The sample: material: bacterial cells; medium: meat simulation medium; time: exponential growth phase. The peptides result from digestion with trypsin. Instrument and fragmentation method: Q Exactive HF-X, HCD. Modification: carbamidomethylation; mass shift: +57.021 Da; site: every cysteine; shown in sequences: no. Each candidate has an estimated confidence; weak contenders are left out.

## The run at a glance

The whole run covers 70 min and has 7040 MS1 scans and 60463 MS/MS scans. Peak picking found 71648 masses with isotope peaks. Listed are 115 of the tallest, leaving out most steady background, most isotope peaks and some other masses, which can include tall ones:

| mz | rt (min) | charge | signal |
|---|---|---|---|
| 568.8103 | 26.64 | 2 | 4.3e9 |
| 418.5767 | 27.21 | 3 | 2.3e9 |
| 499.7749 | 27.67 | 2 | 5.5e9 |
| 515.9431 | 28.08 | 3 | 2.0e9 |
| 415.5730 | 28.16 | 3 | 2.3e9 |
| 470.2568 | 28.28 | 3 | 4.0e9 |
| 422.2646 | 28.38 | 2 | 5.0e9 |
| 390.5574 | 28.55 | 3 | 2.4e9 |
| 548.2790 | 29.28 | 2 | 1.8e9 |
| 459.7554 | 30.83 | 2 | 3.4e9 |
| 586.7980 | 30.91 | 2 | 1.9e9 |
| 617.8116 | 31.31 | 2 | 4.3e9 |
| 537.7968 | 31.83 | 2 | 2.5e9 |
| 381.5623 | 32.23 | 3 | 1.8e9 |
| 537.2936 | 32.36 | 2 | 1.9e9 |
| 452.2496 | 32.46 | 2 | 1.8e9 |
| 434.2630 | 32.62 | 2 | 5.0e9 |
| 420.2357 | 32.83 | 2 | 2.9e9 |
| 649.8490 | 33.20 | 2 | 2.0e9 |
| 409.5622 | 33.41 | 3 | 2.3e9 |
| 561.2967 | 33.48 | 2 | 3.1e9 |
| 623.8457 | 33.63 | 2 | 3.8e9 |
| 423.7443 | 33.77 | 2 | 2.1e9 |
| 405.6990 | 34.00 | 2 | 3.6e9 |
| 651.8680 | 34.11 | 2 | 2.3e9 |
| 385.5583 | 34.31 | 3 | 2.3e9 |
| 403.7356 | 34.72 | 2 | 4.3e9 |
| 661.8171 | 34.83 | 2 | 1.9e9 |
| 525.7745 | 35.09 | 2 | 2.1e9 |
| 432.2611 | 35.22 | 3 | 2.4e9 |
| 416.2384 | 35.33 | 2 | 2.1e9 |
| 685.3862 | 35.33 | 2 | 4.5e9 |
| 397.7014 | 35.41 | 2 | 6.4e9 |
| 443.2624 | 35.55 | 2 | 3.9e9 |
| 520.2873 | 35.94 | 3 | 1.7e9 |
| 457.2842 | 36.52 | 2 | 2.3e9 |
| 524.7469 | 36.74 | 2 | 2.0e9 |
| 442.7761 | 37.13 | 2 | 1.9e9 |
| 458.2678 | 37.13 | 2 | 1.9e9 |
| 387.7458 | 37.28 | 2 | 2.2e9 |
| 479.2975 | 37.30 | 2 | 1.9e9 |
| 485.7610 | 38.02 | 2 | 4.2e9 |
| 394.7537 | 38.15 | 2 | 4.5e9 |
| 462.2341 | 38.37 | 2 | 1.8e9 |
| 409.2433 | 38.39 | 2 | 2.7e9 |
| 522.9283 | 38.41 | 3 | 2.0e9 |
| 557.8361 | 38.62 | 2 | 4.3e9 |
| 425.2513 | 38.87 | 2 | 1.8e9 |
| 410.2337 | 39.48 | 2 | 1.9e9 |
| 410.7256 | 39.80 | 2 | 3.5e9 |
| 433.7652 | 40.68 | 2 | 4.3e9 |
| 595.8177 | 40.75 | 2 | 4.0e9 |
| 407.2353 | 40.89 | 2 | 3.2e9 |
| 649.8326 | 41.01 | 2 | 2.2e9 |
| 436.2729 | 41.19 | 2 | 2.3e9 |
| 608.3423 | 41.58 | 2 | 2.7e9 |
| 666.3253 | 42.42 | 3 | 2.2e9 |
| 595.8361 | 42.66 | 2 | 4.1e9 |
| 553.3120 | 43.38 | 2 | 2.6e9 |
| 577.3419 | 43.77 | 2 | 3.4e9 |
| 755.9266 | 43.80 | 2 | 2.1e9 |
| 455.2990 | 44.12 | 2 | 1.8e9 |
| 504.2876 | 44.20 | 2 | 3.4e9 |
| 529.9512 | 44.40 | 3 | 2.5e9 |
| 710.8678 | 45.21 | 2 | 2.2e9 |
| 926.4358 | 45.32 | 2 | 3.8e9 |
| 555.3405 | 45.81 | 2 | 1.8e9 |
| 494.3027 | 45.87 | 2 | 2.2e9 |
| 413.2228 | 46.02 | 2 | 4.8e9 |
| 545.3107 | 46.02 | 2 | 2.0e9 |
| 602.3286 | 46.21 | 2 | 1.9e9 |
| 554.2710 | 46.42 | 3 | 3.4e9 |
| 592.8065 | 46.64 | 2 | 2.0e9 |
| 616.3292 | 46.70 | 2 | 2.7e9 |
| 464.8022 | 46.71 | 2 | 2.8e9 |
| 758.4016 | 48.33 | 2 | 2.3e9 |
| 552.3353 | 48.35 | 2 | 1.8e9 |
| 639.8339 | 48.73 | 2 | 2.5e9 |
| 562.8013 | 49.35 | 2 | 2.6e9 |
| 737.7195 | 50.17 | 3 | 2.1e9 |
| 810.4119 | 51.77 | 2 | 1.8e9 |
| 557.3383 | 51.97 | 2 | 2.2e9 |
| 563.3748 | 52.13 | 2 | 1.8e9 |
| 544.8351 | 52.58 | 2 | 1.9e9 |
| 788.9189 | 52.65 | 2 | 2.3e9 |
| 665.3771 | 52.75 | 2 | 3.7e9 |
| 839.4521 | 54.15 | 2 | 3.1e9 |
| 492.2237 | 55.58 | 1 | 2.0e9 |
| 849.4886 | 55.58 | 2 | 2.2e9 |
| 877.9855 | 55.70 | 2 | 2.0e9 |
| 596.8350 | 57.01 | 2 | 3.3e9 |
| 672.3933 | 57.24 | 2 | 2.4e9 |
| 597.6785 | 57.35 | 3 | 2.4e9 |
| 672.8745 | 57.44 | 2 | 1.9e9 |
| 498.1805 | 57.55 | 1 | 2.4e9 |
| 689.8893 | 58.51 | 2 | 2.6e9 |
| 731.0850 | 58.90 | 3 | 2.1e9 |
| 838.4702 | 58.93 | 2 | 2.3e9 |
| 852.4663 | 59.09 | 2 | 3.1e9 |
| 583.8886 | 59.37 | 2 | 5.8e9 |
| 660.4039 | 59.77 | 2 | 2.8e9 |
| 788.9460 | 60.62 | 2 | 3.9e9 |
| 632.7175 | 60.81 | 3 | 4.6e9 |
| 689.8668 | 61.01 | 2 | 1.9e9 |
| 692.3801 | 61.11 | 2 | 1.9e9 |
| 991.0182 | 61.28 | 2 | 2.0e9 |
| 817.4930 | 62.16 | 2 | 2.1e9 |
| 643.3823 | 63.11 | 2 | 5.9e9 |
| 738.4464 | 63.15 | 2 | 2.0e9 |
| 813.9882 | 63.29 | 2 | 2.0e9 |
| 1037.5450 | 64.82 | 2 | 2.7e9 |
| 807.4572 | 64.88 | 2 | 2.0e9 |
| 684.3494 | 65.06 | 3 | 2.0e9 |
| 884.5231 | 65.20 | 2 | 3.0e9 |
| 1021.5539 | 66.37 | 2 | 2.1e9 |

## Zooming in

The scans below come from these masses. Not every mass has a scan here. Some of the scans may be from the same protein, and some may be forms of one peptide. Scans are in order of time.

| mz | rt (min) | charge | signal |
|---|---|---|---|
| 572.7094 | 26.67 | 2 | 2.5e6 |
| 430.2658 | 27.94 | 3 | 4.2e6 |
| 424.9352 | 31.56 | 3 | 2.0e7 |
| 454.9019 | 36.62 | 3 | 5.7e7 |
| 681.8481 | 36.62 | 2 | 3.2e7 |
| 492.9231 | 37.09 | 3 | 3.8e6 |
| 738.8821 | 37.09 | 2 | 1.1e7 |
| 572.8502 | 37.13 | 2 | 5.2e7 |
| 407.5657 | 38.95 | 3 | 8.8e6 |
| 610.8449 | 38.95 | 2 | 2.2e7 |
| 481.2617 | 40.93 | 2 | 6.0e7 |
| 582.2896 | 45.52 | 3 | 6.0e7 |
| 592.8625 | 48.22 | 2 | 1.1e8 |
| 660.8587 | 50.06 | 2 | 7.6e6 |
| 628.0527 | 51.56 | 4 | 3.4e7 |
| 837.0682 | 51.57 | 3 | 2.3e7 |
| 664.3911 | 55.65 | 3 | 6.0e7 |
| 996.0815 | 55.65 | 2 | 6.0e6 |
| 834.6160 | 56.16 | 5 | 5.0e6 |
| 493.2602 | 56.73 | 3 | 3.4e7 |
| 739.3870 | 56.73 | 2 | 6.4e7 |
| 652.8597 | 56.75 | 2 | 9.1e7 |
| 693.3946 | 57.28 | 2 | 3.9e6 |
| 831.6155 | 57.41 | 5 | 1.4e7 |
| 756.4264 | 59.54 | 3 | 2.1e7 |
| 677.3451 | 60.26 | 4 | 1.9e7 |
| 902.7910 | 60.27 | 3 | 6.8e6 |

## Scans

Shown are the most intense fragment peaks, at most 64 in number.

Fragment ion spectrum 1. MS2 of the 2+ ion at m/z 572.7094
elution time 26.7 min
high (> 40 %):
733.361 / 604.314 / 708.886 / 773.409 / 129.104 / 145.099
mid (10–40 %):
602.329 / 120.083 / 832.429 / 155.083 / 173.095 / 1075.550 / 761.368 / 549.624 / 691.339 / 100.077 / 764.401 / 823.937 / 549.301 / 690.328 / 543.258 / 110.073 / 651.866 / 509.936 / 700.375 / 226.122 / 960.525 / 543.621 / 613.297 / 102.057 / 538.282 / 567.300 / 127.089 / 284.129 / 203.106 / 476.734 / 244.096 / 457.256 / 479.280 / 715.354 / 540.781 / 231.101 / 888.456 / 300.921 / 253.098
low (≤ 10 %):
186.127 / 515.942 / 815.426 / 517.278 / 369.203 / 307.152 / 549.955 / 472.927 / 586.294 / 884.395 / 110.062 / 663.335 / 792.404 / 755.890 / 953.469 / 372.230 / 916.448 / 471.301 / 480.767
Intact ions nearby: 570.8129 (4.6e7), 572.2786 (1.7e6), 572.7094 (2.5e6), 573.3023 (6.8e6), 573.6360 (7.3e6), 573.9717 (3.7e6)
Peptide call: not identified

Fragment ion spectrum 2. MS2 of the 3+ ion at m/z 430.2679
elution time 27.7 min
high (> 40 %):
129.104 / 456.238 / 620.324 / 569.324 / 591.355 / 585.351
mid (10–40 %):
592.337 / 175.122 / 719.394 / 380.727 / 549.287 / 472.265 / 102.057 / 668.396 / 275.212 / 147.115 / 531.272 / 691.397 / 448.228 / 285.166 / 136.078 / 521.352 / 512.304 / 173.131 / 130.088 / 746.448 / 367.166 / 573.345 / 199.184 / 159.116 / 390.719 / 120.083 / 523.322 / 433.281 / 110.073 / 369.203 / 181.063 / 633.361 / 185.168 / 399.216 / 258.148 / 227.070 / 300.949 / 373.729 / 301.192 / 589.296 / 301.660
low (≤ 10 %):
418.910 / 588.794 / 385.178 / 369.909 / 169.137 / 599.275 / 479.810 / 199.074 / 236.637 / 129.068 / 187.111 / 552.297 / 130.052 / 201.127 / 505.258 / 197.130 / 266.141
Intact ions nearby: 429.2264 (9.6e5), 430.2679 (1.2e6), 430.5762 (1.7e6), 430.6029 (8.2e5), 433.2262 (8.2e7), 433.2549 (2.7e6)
Peptide call: KPVM(+15.99)LIGTGTKK, almost certain, 99%
Source protein: Putative pyruvate oxidase, thiamin-dependent, FAD-binding (BTBSAS_160025, A0A2X0Q197)
Peaks accounted for: 129.104 y1-H2O, 591.355 y6, 585.351 b5, 472.265 b4, 275.212 y2, 147.115 y1, 521.352 b5-CH4SO, 130.088 y1-NH3, 573.345 y6-H2O, 433.281 y4, 236.637 b4²⁺

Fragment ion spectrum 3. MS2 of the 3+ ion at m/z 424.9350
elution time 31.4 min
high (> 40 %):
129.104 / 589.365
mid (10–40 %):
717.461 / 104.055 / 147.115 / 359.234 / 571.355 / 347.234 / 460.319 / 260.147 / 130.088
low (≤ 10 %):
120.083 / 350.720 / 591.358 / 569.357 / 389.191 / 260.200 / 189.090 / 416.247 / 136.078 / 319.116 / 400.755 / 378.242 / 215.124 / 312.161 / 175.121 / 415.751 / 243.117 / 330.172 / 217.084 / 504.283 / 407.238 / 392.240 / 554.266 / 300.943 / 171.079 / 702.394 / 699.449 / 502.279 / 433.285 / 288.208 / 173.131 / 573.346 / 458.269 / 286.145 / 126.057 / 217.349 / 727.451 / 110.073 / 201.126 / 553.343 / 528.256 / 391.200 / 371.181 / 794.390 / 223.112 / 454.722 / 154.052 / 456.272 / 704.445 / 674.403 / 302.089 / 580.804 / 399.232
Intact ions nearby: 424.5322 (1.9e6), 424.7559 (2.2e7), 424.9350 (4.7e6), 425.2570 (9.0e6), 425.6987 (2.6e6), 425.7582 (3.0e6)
Against scan 2, the neutral mass is about 16.00 Da lighter. Recurring here: scan 2's y1, y4 and y6. Shifted by that mass: that scan's b4 to 456.272, b5 to 569.357.
Peptide call: KPVMLIGTGTKK, highly likely, 90%
Source protein: Putative pyruvate oxidase, thiamin-dependent, FAD-binding (BTBSAS_160025, A0A2X0Q197)
Peaks accounted for: 129.104 y1-H2O, 104.055 immonium M, 147.115 y1, 359.234 y3-NH3, 130.088 y1-NH3, 591.358 y6, 569.357 b5, 400.755 y8-NH3²⁺, 433.285 y4, 573.346 y6-H2O, 456.272 b4, 704.445 y7

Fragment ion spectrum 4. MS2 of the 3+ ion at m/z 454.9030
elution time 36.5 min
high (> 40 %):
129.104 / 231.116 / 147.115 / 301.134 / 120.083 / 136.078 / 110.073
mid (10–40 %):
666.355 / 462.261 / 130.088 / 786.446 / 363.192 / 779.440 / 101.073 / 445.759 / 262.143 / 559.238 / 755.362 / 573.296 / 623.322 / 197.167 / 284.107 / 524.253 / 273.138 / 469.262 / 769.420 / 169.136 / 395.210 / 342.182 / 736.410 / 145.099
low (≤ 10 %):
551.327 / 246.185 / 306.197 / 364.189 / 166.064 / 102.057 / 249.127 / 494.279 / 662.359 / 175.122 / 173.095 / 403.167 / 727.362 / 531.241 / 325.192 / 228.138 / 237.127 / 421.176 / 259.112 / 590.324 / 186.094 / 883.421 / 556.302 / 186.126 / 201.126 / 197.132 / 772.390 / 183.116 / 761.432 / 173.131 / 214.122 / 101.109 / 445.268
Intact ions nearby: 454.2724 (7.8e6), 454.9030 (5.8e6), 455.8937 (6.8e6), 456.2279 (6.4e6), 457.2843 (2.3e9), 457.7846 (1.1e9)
Peptide call: EFYHPVQVTDK, almost certain, 99%
Source protein: Ribosomal protein L11 methyltransferase (prmA, A0A1D2L8J4)
Peaks accounted for: 129.104 y1-H2O, 147.115 y1, 301.134 internal-YH, 120.083 immonium F, 136.078 immonium Y, 110.073 immonium H, 462.261 y4, 130.088 y1-NH3, 786.446 y7, 363.192 y3, 101.073 immonium Q, 262.143 y2, 559.238 b4-H2O, 755.362 b6-H2O, 573.296 y5-NH3, 273.138 internal-YH-CO, 769.420 y7-NH3, 169.136 internal-PV-CO, 102.057 a1, 249.127 a2, 173.095 y3-H2O²⁺, 325.192 internal-PVQ, 228.138 internal-VQ, 259.112 b2-H2O, 590.324 y5, 883.421 b7-H2O, 201.126 internal-VT, 197.132 internal-PV, 183.116 internal-VT-H2O, 173.131 internal-VT-CO, 101.109 immonium K
Likely co-fragmented peptide: KIDFSAVK, charge 2, m/z 454.27; its peaks: 246.185 y2, 551.327 y5, 662.359 b6, 666.355 y6, 761.432 b7, 779.440 y7

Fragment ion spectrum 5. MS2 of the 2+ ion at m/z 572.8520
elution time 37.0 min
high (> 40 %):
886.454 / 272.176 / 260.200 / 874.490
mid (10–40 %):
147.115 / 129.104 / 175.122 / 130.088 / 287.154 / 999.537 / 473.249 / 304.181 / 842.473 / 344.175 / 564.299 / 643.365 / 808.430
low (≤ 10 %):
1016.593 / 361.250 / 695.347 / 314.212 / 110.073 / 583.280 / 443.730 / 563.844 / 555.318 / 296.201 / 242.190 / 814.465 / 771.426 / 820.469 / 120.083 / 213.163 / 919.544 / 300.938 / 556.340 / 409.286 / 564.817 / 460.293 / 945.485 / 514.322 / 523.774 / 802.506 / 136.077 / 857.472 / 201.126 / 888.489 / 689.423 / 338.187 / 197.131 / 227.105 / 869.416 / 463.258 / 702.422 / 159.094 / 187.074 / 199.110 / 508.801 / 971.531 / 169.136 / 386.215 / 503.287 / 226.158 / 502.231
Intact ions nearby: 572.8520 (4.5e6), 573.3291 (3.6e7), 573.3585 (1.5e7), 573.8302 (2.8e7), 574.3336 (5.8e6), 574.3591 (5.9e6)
Peptide call: KPVMLIGTGTK, almost certain, 99%
Source protein: Putative pyruvate oxidase, thiamin-dependent, FAD-binding (BTBSAS_160025, A0A2X0Q197)
Peaks accounted for: 147.115 y1, 129.104 y1-H2O, 130.088 y1-NH3, 1016.593 y10, 563.844 parent-H2O²⁺, 820.469 y8, 919.544 y9, 689.423 y7, 463.258 y5, 508.801 y10²⁺, 226.158 b2

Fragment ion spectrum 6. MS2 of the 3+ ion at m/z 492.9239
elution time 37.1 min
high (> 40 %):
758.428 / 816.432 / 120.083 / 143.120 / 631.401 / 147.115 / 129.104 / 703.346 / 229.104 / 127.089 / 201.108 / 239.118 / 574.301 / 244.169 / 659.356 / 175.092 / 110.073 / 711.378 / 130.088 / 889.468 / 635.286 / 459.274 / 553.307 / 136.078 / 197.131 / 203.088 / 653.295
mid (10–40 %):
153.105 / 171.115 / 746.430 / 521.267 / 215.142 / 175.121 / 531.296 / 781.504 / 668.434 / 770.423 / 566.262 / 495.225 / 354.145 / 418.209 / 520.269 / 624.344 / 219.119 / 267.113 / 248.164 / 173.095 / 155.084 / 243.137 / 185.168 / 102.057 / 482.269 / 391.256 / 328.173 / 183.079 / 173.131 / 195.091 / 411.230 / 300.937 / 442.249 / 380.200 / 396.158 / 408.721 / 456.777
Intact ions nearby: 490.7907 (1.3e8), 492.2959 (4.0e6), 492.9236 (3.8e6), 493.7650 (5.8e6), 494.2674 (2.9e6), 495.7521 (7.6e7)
Peptide call: HEEVASLSAAAYTK, almost certain, 99%
Source protein: Putative pyruvate oxidase, thiamin-dependent, FAD-binding (BTBSAS_160025, A0A2X0Q197)
Peaks accounted for: 147.115 y1, 129.104 y1-H2O, 239.118 a2, 110.073 immonium H, 711.378 y7, 130.088 y1-NH3, 635.286 b6-H2O, 553.307 y5, 136.078 immonium Y, 653.295 b6, 566.262 b5, 495.225 b4, 418.209 b8-H2O²⁺, 624.344 y6, 267.113 b2, 248.164 y2, 102.057 immonium E, 482.269 y4, 411.230 y3, 396.158 b3

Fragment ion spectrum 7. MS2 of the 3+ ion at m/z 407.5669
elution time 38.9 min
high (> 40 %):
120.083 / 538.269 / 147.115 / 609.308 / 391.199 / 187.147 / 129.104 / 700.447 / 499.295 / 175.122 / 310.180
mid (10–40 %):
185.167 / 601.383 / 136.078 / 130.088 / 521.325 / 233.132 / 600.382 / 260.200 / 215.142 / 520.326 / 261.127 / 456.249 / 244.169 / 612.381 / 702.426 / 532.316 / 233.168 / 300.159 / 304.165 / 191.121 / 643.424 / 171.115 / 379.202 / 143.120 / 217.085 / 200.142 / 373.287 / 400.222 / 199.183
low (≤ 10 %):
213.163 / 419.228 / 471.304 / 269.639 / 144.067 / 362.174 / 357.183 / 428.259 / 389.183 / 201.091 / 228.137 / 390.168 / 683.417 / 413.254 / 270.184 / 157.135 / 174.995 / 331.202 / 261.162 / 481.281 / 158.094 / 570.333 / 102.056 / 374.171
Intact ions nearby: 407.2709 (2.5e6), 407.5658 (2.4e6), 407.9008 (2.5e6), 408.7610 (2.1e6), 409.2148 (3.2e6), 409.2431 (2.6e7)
Peptide call: AKAEVLAFSER, almost certain, 99%
Source protein: Putative pyruvate oxidase, thiamin-dependent, FAD-binding (BTBSAS_160025, A0A2X0Q197)
Peaks accounted for: 120.083 immonium F, 538.269 y4, 609.308 y5, 391.199 y3, 499.295 b5, 175.122 y1, 261.127 y4-NH3²⁺, 612.381 b6, 300.159 internal-AEV, 304.165 y2, 200.142 b2, 400.222 b4, 269.639 y4²⁺, 428.259 internal-KAEV, 683.417 b7, 481.281 b5-H2O, 158.094 y1-NH3, 102.056 immonium E, 374.171 y3-NH3

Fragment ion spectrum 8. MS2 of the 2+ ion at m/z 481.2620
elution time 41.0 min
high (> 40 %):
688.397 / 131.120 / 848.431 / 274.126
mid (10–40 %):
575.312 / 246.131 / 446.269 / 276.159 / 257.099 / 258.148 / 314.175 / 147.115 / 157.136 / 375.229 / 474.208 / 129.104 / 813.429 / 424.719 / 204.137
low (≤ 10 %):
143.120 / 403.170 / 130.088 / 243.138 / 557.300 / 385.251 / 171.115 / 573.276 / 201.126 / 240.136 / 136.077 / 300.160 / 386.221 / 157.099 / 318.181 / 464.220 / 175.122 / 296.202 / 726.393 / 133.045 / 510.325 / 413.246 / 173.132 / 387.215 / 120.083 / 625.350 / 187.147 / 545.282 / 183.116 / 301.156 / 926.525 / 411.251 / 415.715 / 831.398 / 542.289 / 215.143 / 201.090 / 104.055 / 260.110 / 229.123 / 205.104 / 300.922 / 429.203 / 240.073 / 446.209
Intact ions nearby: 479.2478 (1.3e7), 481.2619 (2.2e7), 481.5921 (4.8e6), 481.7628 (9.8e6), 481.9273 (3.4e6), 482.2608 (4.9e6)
Peptide call: LCLEAVEK, almost certain, 99%
Source protein: Ribosomal protein L11 methyltransferase (prmA, A0A1D2L8J4)
Peaks accounted for: 688.397 y6, 848.431 y7, 274.126 b2, 575.312 y5, 246.131 a2, 446.269 y4, 276.159 y2, 258.148 y2-H2O, 314.175 internal-LEA, 147.115 y1, 375.229 y3, 474.208 internal-CLEA, 129.104 y1-H2O, 424.719 y7²⁺, 143.120 internal-AV-CO, 403.170 internal-CLE, 130.088 y1-NH3, 243.138 internal-LE, 557.300 y5-H2O, 171.115 internal-AV, 201.126 internal-VE-CO, 300.160 internal-EAV, 133.045 immonium C(cam), 413.246 internal-LEAV, 387.215 b3, 415.715 y7-H2O²⁺, 831.398 y7-NH3, 215.143 internal-LE-CO, 201.090 internal-EA, 229.123 internal-VE, 429.203 internal-EAVE
Likely co-fragmented peptide: VGTMGALSTDVHVR, charge 3, m/z 481.59; its peaks: 157.099 b2, 175.122 y1, 411.251 y3, 510.325 y4, 625.350 y5, 813.429 y7, 926.525 y8

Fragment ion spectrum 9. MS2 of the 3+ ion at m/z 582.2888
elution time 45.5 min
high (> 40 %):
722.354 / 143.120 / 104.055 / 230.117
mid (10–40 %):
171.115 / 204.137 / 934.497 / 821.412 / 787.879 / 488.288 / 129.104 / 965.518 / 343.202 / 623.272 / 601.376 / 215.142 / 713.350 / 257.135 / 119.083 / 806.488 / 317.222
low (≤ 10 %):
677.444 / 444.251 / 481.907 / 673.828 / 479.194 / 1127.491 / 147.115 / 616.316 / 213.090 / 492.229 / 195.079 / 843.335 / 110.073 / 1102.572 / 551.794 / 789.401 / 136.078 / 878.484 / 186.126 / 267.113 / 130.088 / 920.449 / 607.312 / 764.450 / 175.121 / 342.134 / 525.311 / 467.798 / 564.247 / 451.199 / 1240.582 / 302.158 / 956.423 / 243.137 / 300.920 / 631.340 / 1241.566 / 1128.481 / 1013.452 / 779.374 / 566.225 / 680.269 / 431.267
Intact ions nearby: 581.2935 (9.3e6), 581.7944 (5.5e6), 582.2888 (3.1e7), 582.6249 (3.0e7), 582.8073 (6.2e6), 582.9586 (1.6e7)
Peptide call: GIMPDEHSNYLGNIGK, almost certain, 99%
Source protein: Putative pyruvate oxidase, thiamin-dependent, FAD-binding (BTBSAS_160025, A0A2X0Q197)
Peaks accounted for: 722.354 y13²⁺, 143.120 a2, 104.055 immonium M, 171.115 b2, 204.137 y2, 787.879 y14²⁺, 488.288 y5, 129.104 y1-H2O, 965.518 y9, 601.376 y6, 713.350 y13-H2O²⁺, 317.222 y3, 481.907 y13³⁺, 673.828 y12²⁺, 479.194 internal-PDEH, 147.115 y1, 616.316 y11²⁺, 213.090 internal-PD, 110.073 immonium H, 1102.572 y10, 551.794 y10²⁺, 136.078 immonium Y, 878.484 y8, 186.126 y2-H2O, 267.113 internal-EH, 130.088 y1-NH3, 607.312 y11-H2O²⁺, 342.134 internal-PDE, 302.158 b3, 779.374 y14-NH3²⁺, 566.225 internal-PDEHS, 680.269 internal-PDEHSN, 431.267 y4
Likely co-fragmented peptide: TQIVVMGMER, charge 2, m/z 582.31; its peaks: 175.121 y1, 230.117 b2, 343.202 b3, 492.229 y4, 623.272 y5, 821.412 y7, 934.497 y8

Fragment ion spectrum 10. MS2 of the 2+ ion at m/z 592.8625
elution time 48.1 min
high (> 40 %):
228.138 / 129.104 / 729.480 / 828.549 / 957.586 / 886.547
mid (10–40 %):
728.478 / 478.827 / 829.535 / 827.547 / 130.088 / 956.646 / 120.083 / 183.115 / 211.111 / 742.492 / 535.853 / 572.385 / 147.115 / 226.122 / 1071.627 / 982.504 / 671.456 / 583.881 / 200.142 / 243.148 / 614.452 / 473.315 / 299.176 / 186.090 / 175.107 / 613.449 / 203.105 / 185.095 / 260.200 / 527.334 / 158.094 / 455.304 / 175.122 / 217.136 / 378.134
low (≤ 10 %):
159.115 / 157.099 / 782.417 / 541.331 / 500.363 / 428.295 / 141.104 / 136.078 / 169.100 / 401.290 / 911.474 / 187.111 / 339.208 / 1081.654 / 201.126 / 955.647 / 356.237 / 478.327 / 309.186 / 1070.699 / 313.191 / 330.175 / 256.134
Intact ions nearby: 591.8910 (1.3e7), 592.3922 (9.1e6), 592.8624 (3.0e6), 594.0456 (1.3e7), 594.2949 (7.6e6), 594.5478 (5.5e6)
Peptide call: INAGSAVVNVLK, almost certain, 99%
Source protein: Putative pyruvate oxidase, thiamin-dependent, FAD-binding (BTBSAS_160025, A0A2X0Q197)
Peaks accounted for: 228.138 b2, 129.104 y1-H2O, 957.586 y10, 886.547 y9, 130.088 y1-NH3, 211.111 b2-NH3, 742.492 y7, 572.385 y5, 147.115 y1, 1071.627 y11, 671.456 y6, 200.142 a2, 473.315 y4, 299.176 b3, 260.200 y2, 313.191 internal-VVN
Likely co-fragmented peptide: INKVDLVILR, charge 2, m/z 591.89; its peaks: 175.122 y1, 356.237 b3, 401.290 y3, 455.304 b4, 500.363 y4, 613.449 y5, 728.478 y6, 827.547 y7, 955.647 y8

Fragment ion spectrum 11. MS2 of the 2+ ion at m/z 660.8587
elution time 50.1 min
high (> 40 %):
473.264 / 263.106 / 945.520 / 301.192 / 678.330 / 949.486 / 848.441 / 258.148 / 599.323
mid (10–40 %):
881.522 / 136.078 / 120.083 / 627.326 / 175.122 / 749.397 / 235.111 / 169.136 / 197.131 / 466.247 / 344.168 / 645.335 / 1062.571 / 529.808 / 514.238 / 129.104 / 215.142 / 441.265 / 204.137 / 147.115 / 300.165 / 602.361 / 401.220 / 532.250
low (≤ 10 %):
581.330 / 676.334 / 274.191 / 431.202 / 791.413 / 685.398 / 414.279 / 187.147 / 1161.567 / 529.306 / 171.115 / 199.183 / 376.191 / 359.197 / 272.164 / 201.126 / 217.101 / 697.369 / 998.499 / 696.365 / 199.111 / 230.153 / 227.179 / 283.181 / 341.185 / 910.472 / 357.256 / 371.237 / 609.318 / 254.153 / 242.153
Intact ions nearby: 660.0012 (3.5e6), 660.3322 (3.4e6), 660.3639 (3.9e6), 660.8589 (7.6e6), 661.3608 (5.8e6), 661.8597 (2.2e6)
Peptide call: FDIPVM(+15.99)STLPGK, almost certain, 99%
Source protein: Putative pyruvate oxidase, thiamin-dependent, FAD-binding (BTBSAS_160025, A0A2X0Q197)
Peaks accounted for: 473.264 y9²⁺, 263.106 b2, 945.520 y9, 301.192 y3, 881.522 y9-CH4SO, 120.083 immonium F, 749.397 y7, 235.111 a2, 169.136 internal-PV-CO, 197.131 internal-PV, 344.168 internal-PVM(+15.99), 645.335 internal-PVM(+15.99)STL, 529.808 y10²⁺, 129.104 y1-H2O, 215.142 internal-TL, 441.265 y9-CH4SO²⁺, 204.137 y2, 147.115 y1, 602.361 y6, 532.250 internal-PVM(+15.99)ST, 431.202 internal-PVM(+15.99)S, 685.398 y7-CH4SO, 414.279 y4, 187.147 internal-TL-CO, 376.191 b3, 283.181 y3-H2O

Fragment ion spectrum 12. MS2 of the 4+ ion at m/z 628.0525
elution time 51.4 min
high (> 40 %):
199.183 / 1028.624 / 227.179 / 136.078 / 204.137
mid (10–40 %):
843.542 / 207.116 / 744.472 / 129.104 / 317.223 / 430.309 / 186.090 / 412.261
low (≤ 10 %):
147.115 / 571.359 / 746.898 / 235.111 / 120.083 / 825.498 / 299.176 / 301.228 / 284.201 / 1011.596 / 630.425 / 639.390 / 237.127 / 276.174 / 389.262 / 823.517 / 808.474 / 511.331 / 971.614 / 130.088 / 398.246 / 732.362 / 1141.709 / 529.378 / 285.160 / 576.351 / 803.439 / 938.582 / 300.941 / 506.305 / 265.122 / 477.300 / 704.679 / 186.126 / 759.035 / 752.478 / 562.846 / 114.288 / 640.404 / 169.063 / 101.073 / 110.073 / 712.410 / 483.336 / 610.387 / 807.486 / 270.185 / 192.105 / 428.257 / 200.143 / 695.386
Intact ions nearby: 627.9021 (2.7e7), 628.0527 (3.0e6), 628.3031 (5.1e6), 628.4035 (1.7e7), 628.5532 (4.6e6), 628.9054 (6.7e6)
Peptide call: AYYTADEHENTDFEAIHELIK, highly likely, 90%
Source protein: Ribosomal protein L11 methyltransferase (prmA, A0A1D2L8J4)
Peaks accounted for: 136.078 immonium Y, 207.116 a2, 129.104 y1-H2O, 412.261 y7²⁺, 147.115 y1, 235.111 b2, 120.083 immonium F, 639.390 y5, 823.517 y7, 130.088 y1-NH3, 704.679 y18³⁺, 759.035 y19³⁺, 752.478 y6, 110.073 immonium H
Likely co-fragmented peptide: LLGQVNTVLIGK, charge 2, m/z 627.90; its peaks: 204.137 y2, 227.179 b2, 284.201 b3, 317.223 y3, 430.309 y4, 511.331 b5, 529.378 y5, 630.425 y6, 744.472 y7, 825.498 b8, 843.542 y8, 938.582 b9, 1028.624 y10, 1141.709 y11

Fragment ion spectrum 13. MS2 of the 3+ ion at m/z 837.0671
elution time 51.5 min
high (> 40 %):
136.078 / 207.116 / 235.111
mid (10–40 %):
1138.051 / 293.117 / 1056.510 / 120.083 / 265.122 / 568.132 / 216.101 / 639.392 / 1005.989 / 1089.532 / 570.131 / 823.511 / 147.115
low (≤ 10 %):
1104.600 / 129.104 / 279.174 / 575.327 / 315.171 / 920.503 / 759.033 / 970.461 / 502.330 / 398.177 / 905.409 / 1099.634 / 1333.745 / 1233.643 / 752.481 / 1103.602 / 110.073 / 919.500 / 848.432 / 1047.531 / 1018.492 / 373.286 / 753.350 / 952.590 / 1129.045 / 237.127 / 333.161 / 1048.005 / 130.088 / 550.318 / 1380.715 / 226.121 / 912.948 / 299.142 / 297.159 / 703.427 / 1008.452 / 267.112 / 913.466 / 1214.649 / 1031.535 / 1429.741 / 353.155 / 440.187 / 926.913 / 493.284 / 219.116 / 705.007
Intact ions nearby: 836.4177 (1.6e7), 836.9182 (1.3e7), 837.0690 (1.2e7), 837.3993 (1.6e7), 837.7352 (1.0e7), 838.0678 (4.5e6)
The same neutral mass as scan 12, at another charge and at about the same time. Recurring here: scan 12's b2, y1, y5, y6, y7 and y19³⁺.
Peptide call: AYYTADEHENTDFEAIHELIK, almost certain, 99%
Source protein: Ribosomal protein L11 methyltransferase (prmA, A0A1D2L8J4)
Peaks accounted for: 136.078 immonium Y, 207.116 a2, 235.111 b2, 1138.051 y19²⁺, 1056.510 y18²⁺, 120.083 immonium F, 265.122 internal-YT, 216.101 internal-NT, 639.392 y5, 1005.989 y17²⁺, 823.511 y7, 147.115 y1, 129.104 y1-H2O, 759.033 y19³⁺, 970.461 y16²⁺, 502.330 y4, 398.177 b3, 1099.634 y9, 752.481 y6, 110.073 immonium H, 848.432 y14²⁺, 373.286 y3, 1129.045 y19-H2O²⁺, 237.127 internal-YT-CO, 1048.005 y18-NH3²⁺, 130.088 y1-NH3, 550.318 y9²⁺, 912.948 y15²⁺, 267.112 internal-EH, 1214.649 y10, 1429.741 y12, 493.284 internal-IHEL

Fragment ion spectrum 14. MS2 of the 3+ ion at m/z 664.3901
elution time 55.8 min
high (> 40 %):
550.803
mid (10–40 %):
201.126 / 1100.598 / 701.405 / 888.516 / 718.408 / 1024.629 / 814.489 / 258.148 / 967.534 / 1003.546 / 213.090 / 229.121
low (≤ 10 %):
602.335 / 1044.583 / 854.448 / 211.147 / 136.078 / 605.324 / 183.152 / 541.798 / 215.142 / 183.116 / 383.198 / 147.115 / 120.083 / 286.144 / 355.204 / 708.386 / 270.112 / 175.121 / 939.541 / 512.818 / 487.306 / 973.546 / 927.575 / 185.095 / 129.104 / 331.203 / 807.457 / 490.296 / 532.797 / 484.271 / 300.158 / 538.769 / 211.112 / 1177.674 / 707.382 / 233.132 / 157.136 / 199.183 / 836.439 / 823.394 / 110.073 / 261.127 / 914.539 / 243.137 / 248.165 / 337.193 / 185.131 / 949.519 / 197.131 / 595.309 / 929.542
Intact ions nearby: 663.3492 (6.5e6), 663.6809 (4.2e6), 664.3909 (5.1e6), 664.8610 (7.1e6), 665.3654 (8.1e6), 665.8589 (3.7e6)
Peptide call: EITRPEQLPLIVDQAIR, almost certain, 99%
Source protein: Putative pyruvate oxidase, thiamin-dependent, FAD-binding (BTBSAS_160025, A0A2X0Q197)
Peaks accounted for: 701.405 y6, 1024.629 y9, 814.489 y7, 967.534 b8, 602.335 y5, 854.448 b7, 215.142 a2, 175.121 y1, 939.541 a8, 512.818 y9²⁺, 487.306 y4, 927.575 y8, 532.797 b9²⁺, 484.271 b8²⁺, 1177.674 b10, 836.439 b7-H2O, 243.137 b2, 949.519 b8-H2O
Likely co-fragmented peptide: EVPDGLIDELTK, charge 2, m/z 664.86; its peaks: 147.115 y1, 229.121 b2, 248.165 y2, 490.296 y4, 605.324 y5, 718.408 y6, 888.516 y8, 1003.546 y9, 1100.598 y10

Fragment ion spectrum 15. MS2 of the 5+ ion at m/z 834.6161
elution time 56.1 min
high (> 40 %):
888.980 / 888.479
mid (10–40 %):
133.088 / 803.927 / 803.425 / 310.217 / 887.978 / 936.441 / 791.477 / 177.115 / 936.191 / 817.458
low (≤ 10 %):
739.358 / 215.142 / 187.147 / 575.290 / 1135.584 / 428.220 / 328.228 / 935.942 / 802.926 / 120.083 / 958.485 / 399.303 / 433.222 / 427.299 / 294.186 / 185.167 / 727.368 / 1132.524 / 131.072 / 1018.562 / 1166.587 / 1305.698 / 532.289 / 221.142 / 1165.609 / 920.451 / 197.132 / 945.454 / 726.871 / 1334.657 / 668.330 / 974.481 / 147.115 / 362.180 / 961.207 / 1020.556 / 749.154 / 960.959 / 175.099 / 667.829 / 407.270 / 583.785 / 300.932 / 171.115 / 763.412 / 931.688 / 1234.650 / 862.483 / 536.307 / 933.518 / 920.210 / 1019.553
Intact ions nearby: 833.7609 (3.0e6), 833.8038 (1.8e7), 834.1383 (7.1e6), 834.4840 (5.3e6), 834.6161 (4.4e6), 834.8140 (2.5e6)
Peptide call: LTIVPTWEEYTPHSADEHIIELDPGM(+15.99)AFGTGTHQTTR at M+2, about even, 45%; else LTIVPTWEEYTPHSADEHIIELDP(+15.99)GMAFGTGTHQTTR at M+2, less likely, 15%; else anything else, about even, 40%
Same sequence; the site is what is uncertain.
Source protein: Ribosomal protein L11 methyltransferase (prmA, A0A1D2L8J4), if the peptide is right
Peaks accounted for (first sequence): 310.217 b3-H2O, 739.358 y14²⁺, 215.142 b2, 187.147 a2, 328.228 b3, 120.083 immonium F, 958.485 y9, 399.303 a4, 427.299 b4, 197.132 b2-H2O, 945.454 y26³⁺, 974.481 y18²⁺

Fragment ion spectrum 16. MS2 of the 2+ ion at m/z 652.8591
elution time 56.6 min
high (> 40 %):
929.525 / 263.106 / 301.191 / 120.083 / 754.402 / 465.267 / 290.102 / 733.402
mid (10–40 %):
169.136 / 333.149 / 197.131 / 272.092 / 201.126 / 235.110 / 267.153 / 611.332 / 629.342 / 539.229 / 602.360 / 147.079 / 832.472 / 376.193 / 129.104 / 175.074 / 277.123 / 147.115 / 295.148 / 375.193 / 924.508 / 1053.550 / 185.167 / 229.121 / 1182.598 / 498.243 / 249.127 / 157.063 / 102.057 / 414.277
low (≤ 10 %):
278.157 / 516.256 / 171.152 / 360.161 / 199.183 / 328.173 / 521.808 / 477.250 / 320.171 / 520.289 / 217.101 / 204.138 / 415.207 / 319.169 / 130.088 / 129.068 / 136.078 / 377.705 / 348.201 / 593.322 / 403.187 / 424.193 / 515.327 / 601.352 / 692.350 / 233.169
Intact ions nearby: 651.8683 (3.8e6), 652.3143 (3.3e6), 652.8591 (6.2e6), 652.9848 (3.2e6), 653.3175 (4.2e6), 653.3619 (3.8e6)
Compared with scan 11, this peptide measures about 16.00 Da lighter. Shared peaks include that scan's b2, b3, y1, y2, y3, y4 and y6. Shifted by that mass, divided by the ion's charge: that scan's y7 to 733.402, y9 to 929.525, y9²⁺ to 465.267, y10²⁺ to 521.808.
Peptide call: FDIPVMSTLPGK, almost certain, 99%
Source protein: Putative pyruvate oxidase, thiamin-dependent, FAD-binding (BTBSAS_160025, A0A2X0Q197)
Peaks accounted for: 929.525 y9, 263.106 b2, 301.191 y3, 120.083 immonium F, 465.267 y9²⁺, 733.402 y7, 169.136 internal-PV-CO, 197.131 internal-PV, 201.126 internal-DI-CO, 235.110 a2, 629.342 internal-PVMSTL, 602.360 y6, 832.472 y8, 376.193 b3, 129.104 y1-H2O, 147.115 y1, 229.121 internal-DI, 414.277 y4, 516.256 internal-PVMST, 328.173 internal-PVM, 521.808 y10²⁺, 204.138 y2, 415.207 internal-PVMS, 130.088 y1-NH3, 348.201 a3, 515.327 y5

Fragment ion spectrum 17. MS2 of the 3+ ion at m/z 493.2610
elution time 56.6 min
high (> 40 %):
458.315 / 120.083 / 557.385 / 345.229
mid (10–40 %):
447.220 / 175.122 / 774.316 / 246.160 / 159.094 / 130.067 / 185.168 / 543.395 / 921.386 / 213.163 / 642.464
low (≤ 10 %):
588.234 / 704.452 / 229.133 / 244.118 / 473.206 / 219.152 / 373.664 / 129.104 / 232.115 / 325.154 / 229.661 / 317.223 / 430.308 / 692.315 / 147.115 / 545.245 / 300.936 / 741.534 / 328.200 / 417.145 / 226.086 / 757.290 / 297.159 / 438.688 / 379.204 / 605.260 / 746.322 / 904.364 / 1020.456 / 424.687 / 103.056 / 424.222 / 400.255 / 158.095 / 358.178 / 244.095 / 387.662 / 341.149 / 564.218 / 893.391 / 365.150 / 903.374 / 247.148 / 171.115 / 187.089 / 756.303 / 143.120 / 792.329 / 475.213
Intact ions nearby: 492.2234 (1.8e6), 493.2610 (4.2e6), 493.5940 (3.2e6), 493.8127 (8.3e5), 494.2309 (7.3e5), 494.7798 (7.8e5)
Peptide call: DNKDDWFVLVAR, almost certain, 99%
Source protein: Ribosomal protein L11 methyltransferase (prmA, A0A1D2L8J4)
Peaks accounted for: 458.315 y4, 120.083 immonium F, 557.385 y5, 345.229 y3, 175.122 y1, 774.316 b6, 246.160 y2, 159.094 immonium W, 185.168 internal-VL-CO, 921.386 b7, 213.163 internal-VL, 588.234 b5, 704.452 y6, 229.133 y2-NH3, 473.206 b4, 219.152 internal-FV-CO, 229.661 y4²⁺, 545.245 internal-KDDW, 328.200 y3-NH3, 417.145 internal-DDW, 757.290 b6-NH3, 746.322 a6, 904.364 b7-NH3, 1020.456 b8, 158.095 y1-NH3, 358.178 b3, 387.662 b6²⁺, 341.149 b3-NH3, 564.218 internal-DDWF, 893.391 a7, 903.374 b7-H2O, 247.148 internal-FV, 171.115 internal-VA, 756.303 b6-H2O, 143.120 internal-VA-CO

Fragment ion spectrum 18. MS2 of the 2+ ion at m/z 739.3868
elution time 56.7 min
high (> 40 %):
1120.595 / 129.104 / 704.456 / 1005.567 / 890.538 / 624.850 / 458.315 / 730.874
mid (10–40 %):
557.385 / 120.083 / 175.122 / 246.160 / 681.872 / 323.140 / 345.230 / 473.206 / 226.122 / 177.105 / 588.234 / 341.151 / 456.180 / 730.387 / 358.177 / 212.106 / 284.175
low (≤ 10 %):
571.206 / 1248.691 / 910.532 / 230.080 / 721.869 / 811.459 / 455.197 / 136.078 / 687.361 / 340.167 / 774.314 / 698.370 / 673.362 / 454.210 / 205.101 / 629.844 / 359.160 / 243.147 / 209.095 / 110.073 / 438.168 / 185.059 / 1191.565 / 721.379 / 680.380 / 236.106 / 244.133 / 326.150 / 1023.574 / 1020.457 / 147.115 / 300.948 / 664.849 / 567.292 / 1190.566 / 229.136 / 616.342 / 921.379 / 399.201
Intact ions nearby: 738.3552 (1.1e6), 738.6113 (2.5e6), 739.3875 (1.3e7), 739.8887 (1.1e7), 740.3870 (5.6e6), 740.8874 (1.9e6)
Same neutral mass as scan 17, at another charge and at about the same time. The peaks in common include scan 17's b7, b8, y1, y2, y3, y4, y5 and y6.
Peptide call: DNKDDWFVLVAR, almost certain, 99%
Source protein: Ribosomal protein L11 methyltransferase (prmA, A0A1D2L8J4)
Peaks accounted for: 1120.595 y9, 704.456 y6, 1005.567 y8, 890.538 y7, 624.850 y10²⁺, 458.315 y4, 730.874 parent-NH3²⁺, 557.385 y5, 120.083 immonium F, 175.122 y1, 246.160 y2, 681.872 y11²⁺, 345.230 y3, 473.206 b4, 588.234 b5, 341.151 b3-NH3, 456.180 b4-NH3, 730.387 parent-H2O²⁺, 358.177 b3, 571.206 b5-NH3, 1248.691 y10, 230.080 b2, 455.197 b4-H2O, 340.167 b3-H2O, 774.314 b6, 673.362 y11-NH3²⁺, 359.160 internal-KDD, 243.147 internal-NK, 244.133 internal-KD, 1020.457 b8, 229.136 y2-NH3, 616.342 y10-NH3²⁺, 921.379 b7

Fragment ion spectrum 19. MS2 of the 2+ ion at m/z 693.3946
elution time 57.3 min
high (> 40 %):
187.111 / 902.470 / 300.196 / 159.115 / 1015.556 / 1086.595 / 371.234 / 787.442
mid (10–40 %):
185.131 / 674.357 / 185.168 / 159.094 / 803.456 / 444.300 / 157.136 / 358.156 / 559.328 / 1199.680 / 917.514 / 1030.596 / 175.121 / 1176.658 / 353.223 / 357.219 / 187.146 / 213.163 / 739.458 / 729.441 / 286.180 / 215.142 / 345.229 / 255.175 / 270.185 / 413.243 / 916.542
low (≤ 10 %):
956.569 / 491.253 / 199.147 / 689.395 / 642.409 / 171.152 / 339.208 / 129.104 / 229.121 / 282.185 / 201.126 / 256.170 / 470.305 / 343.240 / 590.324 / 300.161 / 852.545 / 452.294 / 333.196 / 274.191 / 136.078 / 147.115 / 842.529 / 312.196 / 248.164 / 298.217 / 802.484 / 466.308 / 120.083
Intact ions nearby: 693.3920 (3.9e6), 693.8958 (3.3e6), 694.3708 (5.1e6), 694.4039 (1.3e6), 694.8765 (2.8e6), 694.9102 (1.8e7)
Peptide call: SVLALDLDDVAVR, almost certain, 99%
Source protein: Ribosomal protein L11 methyltransferase (prmA, A0A1D2L8J4)
Peaks accounted for: 187.111 b2, 902.470 y8, 300.196 b3, 159.115 a2, 1015.556 y9, 1086.595 y10, 371.234 b4, 787.442 y7, 185.131 internal-LA, 674.357 y6, 185.168 internal-VL-CO, 444.300 y4, 157.136 internal-LA-CO, 559.328 y5, 1199.680 y11, 175.121 y1, 353.223 b4-H2O, 213.163 internal-VL, 345.229 y3, 270.185 internal-VAV, 413.243 internal-LALD, 229.121 internal-LD, 282.185 b3-H2O, 201.126 internal-LD-CO, 343.240 a4, 300.161 internal-ALD, 274.191 y2, 298.217 internal-LAL, 466.308 b5-H2O
Likely co-fragmented peptide: NGWIDIVVGGETK, charge 2, m/z 694.38; its peaks: 147.115 y1, 248.164 y2, 358.156 b3, 491.253 y5, 590.324 y6, 689.395 y7, 802.484 y8, 1030.596 y10

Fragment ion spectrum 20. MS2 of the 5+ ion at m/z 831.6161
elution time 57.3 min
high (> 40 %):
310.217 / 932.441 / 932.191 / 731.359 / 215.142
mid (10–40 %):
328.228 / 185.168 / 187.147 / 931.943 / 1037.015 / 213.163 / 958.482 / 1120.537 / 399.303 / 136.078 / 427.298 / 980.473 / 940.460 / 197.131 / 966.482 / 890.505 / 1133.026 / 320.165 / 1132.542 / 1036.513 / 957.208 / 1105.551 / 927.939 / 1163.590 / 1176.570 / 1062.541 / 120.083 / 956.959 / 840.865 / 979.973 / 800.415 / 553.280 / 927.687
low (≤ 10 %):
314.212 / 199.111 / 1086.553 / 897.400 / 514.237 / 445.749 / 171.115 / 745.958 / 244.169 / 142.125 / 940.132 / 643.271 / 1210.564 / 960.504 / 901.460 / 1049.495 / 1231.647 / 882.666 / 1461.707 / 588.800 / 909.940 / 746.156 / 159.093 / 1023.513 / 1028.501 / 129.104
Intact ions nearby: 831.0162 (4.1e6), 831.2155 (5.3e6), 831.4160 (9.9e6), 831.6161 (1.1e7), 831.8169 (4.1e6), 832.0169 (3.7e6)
Peptide call: LTIVPTWEEYTPHSADEHIIELDPGMAFGTGTHQTTR at M+3, highly likely, 90%
Source protein: Ribosomal protein L11 methyltransferase (prmA, A0A1D2L8J4)
Peaks accounted for: 310.217 b3-H2O, 731.359 y14²⁺, 215.142 b2, 328.228 b3, 185.168 internal-IV-CO, 187.147 a2, 213.163 internal-IV, 958.482 y9, 399.303 a4, 136.078 immonium Y, 427.298 b4, 940.460 y26³⁺ M+1, 197.131 b2-H2O, 966.482 y18²⁺, 320.165 y9³⁺, 1105.551 y10, 120.083 immonium F, 800.415 y7, 553.280 y10²⁺, 314.212 internal-TIV, 199.111 internal-PT, 514.237 internal-PTWE, 171.115 internal-PT-CO, 940.132 y26³⁺, 901.460 y8, 1461.707 y14, 588.800 y11²⁺, 909.940 y17²⁺, 159.093 immonium W

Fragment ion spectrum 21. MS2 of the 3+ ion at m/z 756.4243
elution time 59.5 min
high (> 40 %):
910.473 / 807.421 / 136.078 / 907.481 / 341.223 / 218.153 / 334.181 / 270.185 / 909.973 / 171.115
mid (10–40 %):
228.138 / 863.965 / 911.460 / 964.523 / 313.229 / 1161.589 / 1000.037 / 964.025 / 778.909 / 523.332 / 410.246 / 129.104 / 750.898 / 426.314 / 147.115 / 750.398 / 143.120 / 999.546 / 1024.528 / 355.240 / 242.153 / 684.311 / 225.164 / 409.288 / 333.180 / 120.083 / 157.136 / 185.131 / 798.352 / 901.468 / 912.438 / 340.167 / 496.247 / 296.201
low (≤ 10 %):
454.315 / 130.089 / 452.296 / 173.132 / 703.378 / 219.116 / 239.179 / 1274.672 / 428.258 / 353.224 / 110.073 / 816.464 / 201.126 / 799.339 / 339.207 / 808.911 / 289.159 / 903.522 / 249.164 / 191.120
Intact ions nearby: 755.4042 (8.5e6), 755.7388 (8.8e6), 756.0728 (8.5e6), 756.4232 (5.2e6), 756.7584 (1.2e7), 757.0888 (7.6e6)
Peptide call: IGVALSIGGPGAIHLLNGMYDAK, almost certain, 99%
Source protein: Putative pyruvate oxidase, thiamin-dependent, FAD-binding (BTBSAS_160025, A0A2X0Q197)
Peaks accounted for: 807.421 y16²⁺, 136.078 immonium Y, 907.481 y18²⁺, 341.223 b4, 218.153 y2, 270.185 b3, 171.115 b2, 228.138 internal-LN, 863.965 y17²⁺, 964.523 y19²⁺ M+1, 313.229 a4, 1161.589 y10, 964.025 y19²⁺, 778.909 y15²⁺, 523.332 b6-H2O, 129.104 y1-H2O, 750.898 y14²⁺ M+1, 147.115 y1, 750.398 y14²⁺, 143.120 a2, 999.546 y20²⁺, 1024.528 y9, 242.153 internal-GAI, 684.311 y6, 333.180 y3, 157.136 internal-AL-CO, 185.131 internal-AL, 798.352 y7, 496.247 y4, 130.089 y1-NH3, 1274.672 y11, 110.073 immonium H, 201.126 y2-NH3, 339.207 internal-PGAI

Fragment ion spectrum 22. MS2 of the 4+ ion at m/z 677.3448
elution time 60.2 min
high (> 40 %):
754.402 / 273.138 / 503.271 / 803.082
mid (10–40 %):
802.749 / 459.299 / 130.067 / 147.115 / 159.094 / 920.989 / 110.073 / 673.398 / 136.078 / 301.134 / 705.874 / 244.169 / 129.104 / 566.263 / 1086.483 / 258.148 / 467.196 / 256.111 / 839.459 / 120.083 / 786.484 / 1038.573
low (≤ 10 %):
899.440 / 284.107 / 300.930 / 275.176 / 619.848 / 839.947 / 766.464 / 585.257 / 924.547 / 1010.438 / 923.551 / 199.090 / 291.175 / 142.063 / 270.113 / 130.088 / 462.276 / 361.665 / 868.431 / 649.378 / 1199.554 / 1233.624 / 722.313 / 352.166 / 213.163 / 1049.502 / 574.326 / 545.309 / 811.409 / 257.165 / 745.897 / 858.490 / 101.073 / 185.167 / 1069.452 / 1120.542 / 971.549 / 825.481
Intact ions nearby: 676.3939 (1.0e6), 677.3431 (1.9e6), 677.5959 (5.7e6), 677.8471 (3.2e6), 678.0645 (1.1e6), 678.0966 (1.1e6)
Peptide call: NWDVDHVYGLPGDSIDHIVDALQK, almost certain, 99%
Source protein: Putative pyruvate oxidase, thiamin-dependent, FAD-binding (BTBSAS_160025, A0A2X0Q197)
Peaks accounted for: 754.402 y14²⁺, 273.138 a2, 503.271 y14³⁺, 803.082 y22³⁺ M+1, 802.749 y22³⁺, 459.299 y4, 147.115 y1, 159.094 immonium W, 920.989 y17²⁺, 110.073 immonium H, 673.398 y6, 136.078 immonium Y, 301.134 b2, 705.874 y13²⁺, 129.104 y1-H2O, 1086.483 b9, 258.148 y2-NH3, 467.196 internal-DVDH, 839.459 y16²⁺, 786.484 y7, 1038.573 y9, 284.107 b2-NH3, 275.176 y2, 619.848 y11²⁺, 585.257 internal-PGDSID, 924.547 y8 M+1, 923.551 y8, 270.113 internal-PGD, 130.088 y1-NH3, 462.276 y8²⁺, 352.166 internal-VDH, 213.163 internal-IV, 574.326 y5, 257.165 y2-H2O, 101.073 immonium Q, 185.167 internal-IV-CO, 1069.452 b9-NH3

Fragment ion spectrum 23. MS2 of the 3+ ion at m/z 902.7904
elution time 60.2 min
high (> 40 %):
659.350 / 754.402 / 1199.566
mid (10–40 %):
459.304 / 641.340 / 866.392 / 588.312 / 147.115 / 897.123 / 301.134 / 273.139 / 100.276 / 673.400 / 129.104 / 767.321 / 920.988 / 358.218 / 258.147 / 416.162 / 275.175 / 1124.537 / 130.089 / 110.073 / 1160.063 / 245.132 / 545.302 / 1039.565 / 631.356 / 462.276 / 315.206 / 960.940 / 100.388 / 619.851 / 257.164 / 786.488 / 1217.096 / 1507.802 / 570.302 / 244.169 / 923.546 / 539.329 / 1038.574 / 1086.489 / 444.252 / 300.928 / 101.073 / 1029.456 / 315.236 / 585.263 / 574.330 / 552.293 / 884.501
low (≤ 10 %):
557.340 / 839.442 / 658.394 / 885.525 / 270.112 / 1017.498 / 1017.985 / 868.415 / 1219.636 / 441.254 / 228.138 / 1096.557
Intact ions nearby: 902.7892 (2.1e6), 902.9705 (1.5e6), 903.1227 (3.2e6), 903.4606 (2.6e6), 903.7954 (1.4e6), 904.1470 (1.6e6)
The same neutral mass as scan 22, in a different charge state and at about the same time. Shared peaks include that scan's y6, y7, y8, y8²⁺, y9, y11²⁺, y14²⁺ and y17²⁺.
Peptide call: NWDVDHVYGLPGDSIDHIVDALQK, almost certain, 99%
Source protein: Putative pyruvate oxidase, thiamin-dependent, FAD-binding (BTBSAS_160025, A0A2X0Q197)
Peaks accounted for: 754.402 y14²⁺, 1199.566 b10, 459.304 y4, 866.392 b7, 147.115 y1, 897.123 parent-NH3³⁺, 301.134 b2, 273.139 a2, 673.400 y6, 129.104 y1-H2O, 767.321 b6, 920.988 y17²⁺, 258.147 y2-NH3, 416.162 b3, 275.175 y2, 1124.537 b20²⁺, 130.089 y1-NH3, 110.073 immonium H, 1160.063 b21²⁺, 462.276 y8²⁺, 960.940 b17²⁺, 619.851 y11²⁺, 257.164 y2-H2O, 786.488 y7, 1507.802 y14, 923.546 y8, 1038.574 y9, 1086.489 b9, 101.073 immonium Q, 1029.456 b8, 585.263 internal-PGDSID, 574.330 y5, 270.112 internal-PGD

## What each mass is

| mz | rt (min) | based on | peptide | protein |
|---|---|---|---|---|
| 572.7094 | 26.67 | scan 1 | unlabelled | - |
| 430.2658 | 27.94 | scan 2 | KPVM(+15.99)LIGTGTKK | Putative pyruvate oxidase, thiamin-dependent, FAD-binding (A0A2X0Q197) |
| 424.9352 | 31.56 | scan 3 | KPVMLIGTGTKK | Putative pyruvate oxidase, thiamin-dependent, FAD-binding (A0A2X0Q197) |
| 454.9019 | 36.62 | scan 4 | EFYHPVQVTDK | prmA |
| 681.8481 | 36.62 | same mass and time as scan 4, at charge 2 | EFYHPVQVTDK | prmA |
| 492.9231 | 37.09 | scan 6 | HEEVASLSAAAYTK | Putative pyruvate oxidase, thiamin-dependent, FAD-binding (A0A2X0Q197) |
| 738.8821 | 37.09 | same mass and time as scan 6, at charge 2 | HEEVASLSAAAYTK | Putative pyruvate oxidase, thiamin-dependent, FAD-binding (A0A2X0Q197) |
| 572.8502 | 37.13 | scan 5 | KPVMLIGTGTK | Putative pyruvate oxidase, thiamin-dependent, FAD-binding (A0A2X0Q197) |
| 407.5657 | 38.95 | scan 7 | AKAEVLAFSER | Putative pyruvate oxidase, thiamin-dependent, FAD-binding (A0A2X0Q197) |
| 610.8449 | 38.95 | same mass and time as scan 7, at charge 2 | AKAEVLAFSER | Putative pyruvate oxidase, thiamin-dependent, FAD-binding (A0A2X0Q197) |
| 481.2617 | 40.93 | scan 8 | LCLEAVEK | prmA |
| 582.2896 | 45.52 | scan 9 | GIMPDEHSNYLGNIGK | Putative pyruvate oxidase, thiamin-dependent, FAD-binding (A0A2X0Q197) |
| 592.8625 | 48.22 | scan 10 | INAGSAVVNVLK | Putative pyruvate oxidase, thiamin-dependent, FAD-binding (A0A2X0Q197) |
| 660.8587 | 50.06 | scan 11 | FDIPVM(+15.99)STLPGK | Putative pyruvate oxidase, thiamin-dependent, FAD-binding (A0A2X0Q197) |
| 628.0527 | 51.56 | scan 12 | AYYTADEHENTDFEAIHELIK | prmA |
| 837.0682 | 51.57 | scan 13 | AYYTADEHENTDFEAIHELIK | prmA |
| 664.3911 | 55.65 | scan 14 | EITRPEQLPLIVDQAIR | Putative pyruvate oxidase, thiamin-dependent, FAD-binding (A0A2X0Q197) |
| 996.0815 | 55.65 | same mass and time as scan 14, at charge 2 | EITRPEQLPLIVDQAIR | Putative pyruvate oxidase, thiamin-dependent, FAD-binding (A0A2X0Q197) |
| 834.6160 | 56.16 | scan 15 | LTIVPTWEEYTPHSADEHIIELDPGM(+15.99)AFGTGTHQTTR at M+2 (only a guess) | prmA, if the peptide is right |
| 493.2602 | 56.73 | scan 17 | DNKDDWFVLVAR | prmA |
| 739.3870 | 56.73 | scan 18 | DNKDDWFVLVAR | prmA |
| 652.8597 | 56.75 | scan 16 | FDIPVMSTLPGK | Putative pyruvate oxidase, thiamin-dependent, FAD-binding (A0A2X0Q197) |
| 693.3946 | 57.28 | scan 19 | SVLALDLDDVAVR | prmA |
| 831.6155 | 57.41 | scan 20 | LTIVPTWEEYTPHSADEHIIELDPGMAFGTGTHQTTR at M+3 | prmA |
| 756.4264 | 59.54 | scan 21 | IGVALSIGGPGAIHLLNGMYDAK | Putative pyruvate oxidase, thiamin-dependent, FAD-binding (A0A2X0Q197) |
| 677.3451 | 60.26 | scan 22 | NWDVDHVYGLPGDSIDHIVDALQK | Putative pyruvate oxidase, thiamin-dependent, FAD-binding (A0A2X0Q197) |
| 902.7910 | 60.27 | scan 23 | NWDVDHVYGLPGDSIDHIVDALQK | Putative pyruvate oxidase, thiamin-dependent, FAD-binding (A0A2X0Q197) |

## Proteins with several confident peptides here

- Scans 2, 3, 5, 6, 7, 9, 10, 11, 14, 16, 21, 22 and 23: 10 peptides of Putative pyruvate oxidase, thiamin-dependent, FAD-binding (BTBSAS_160025, A0A2X0Q197). These scans cover residues 4-39, 51-64, 69-91, 132-148 and 205-255 of its 576 residues.
- Scans 4, 8, 12, 13, 17, 18, 19 and 20: 6 peptides of Ribosomal protein L11 methyltransferase (prmA, A0A1D2L8J4). These scans cover residues 66-86, 116-171, 200-212 and 299-310 of its 313 residues. Scan 15 may belong here too.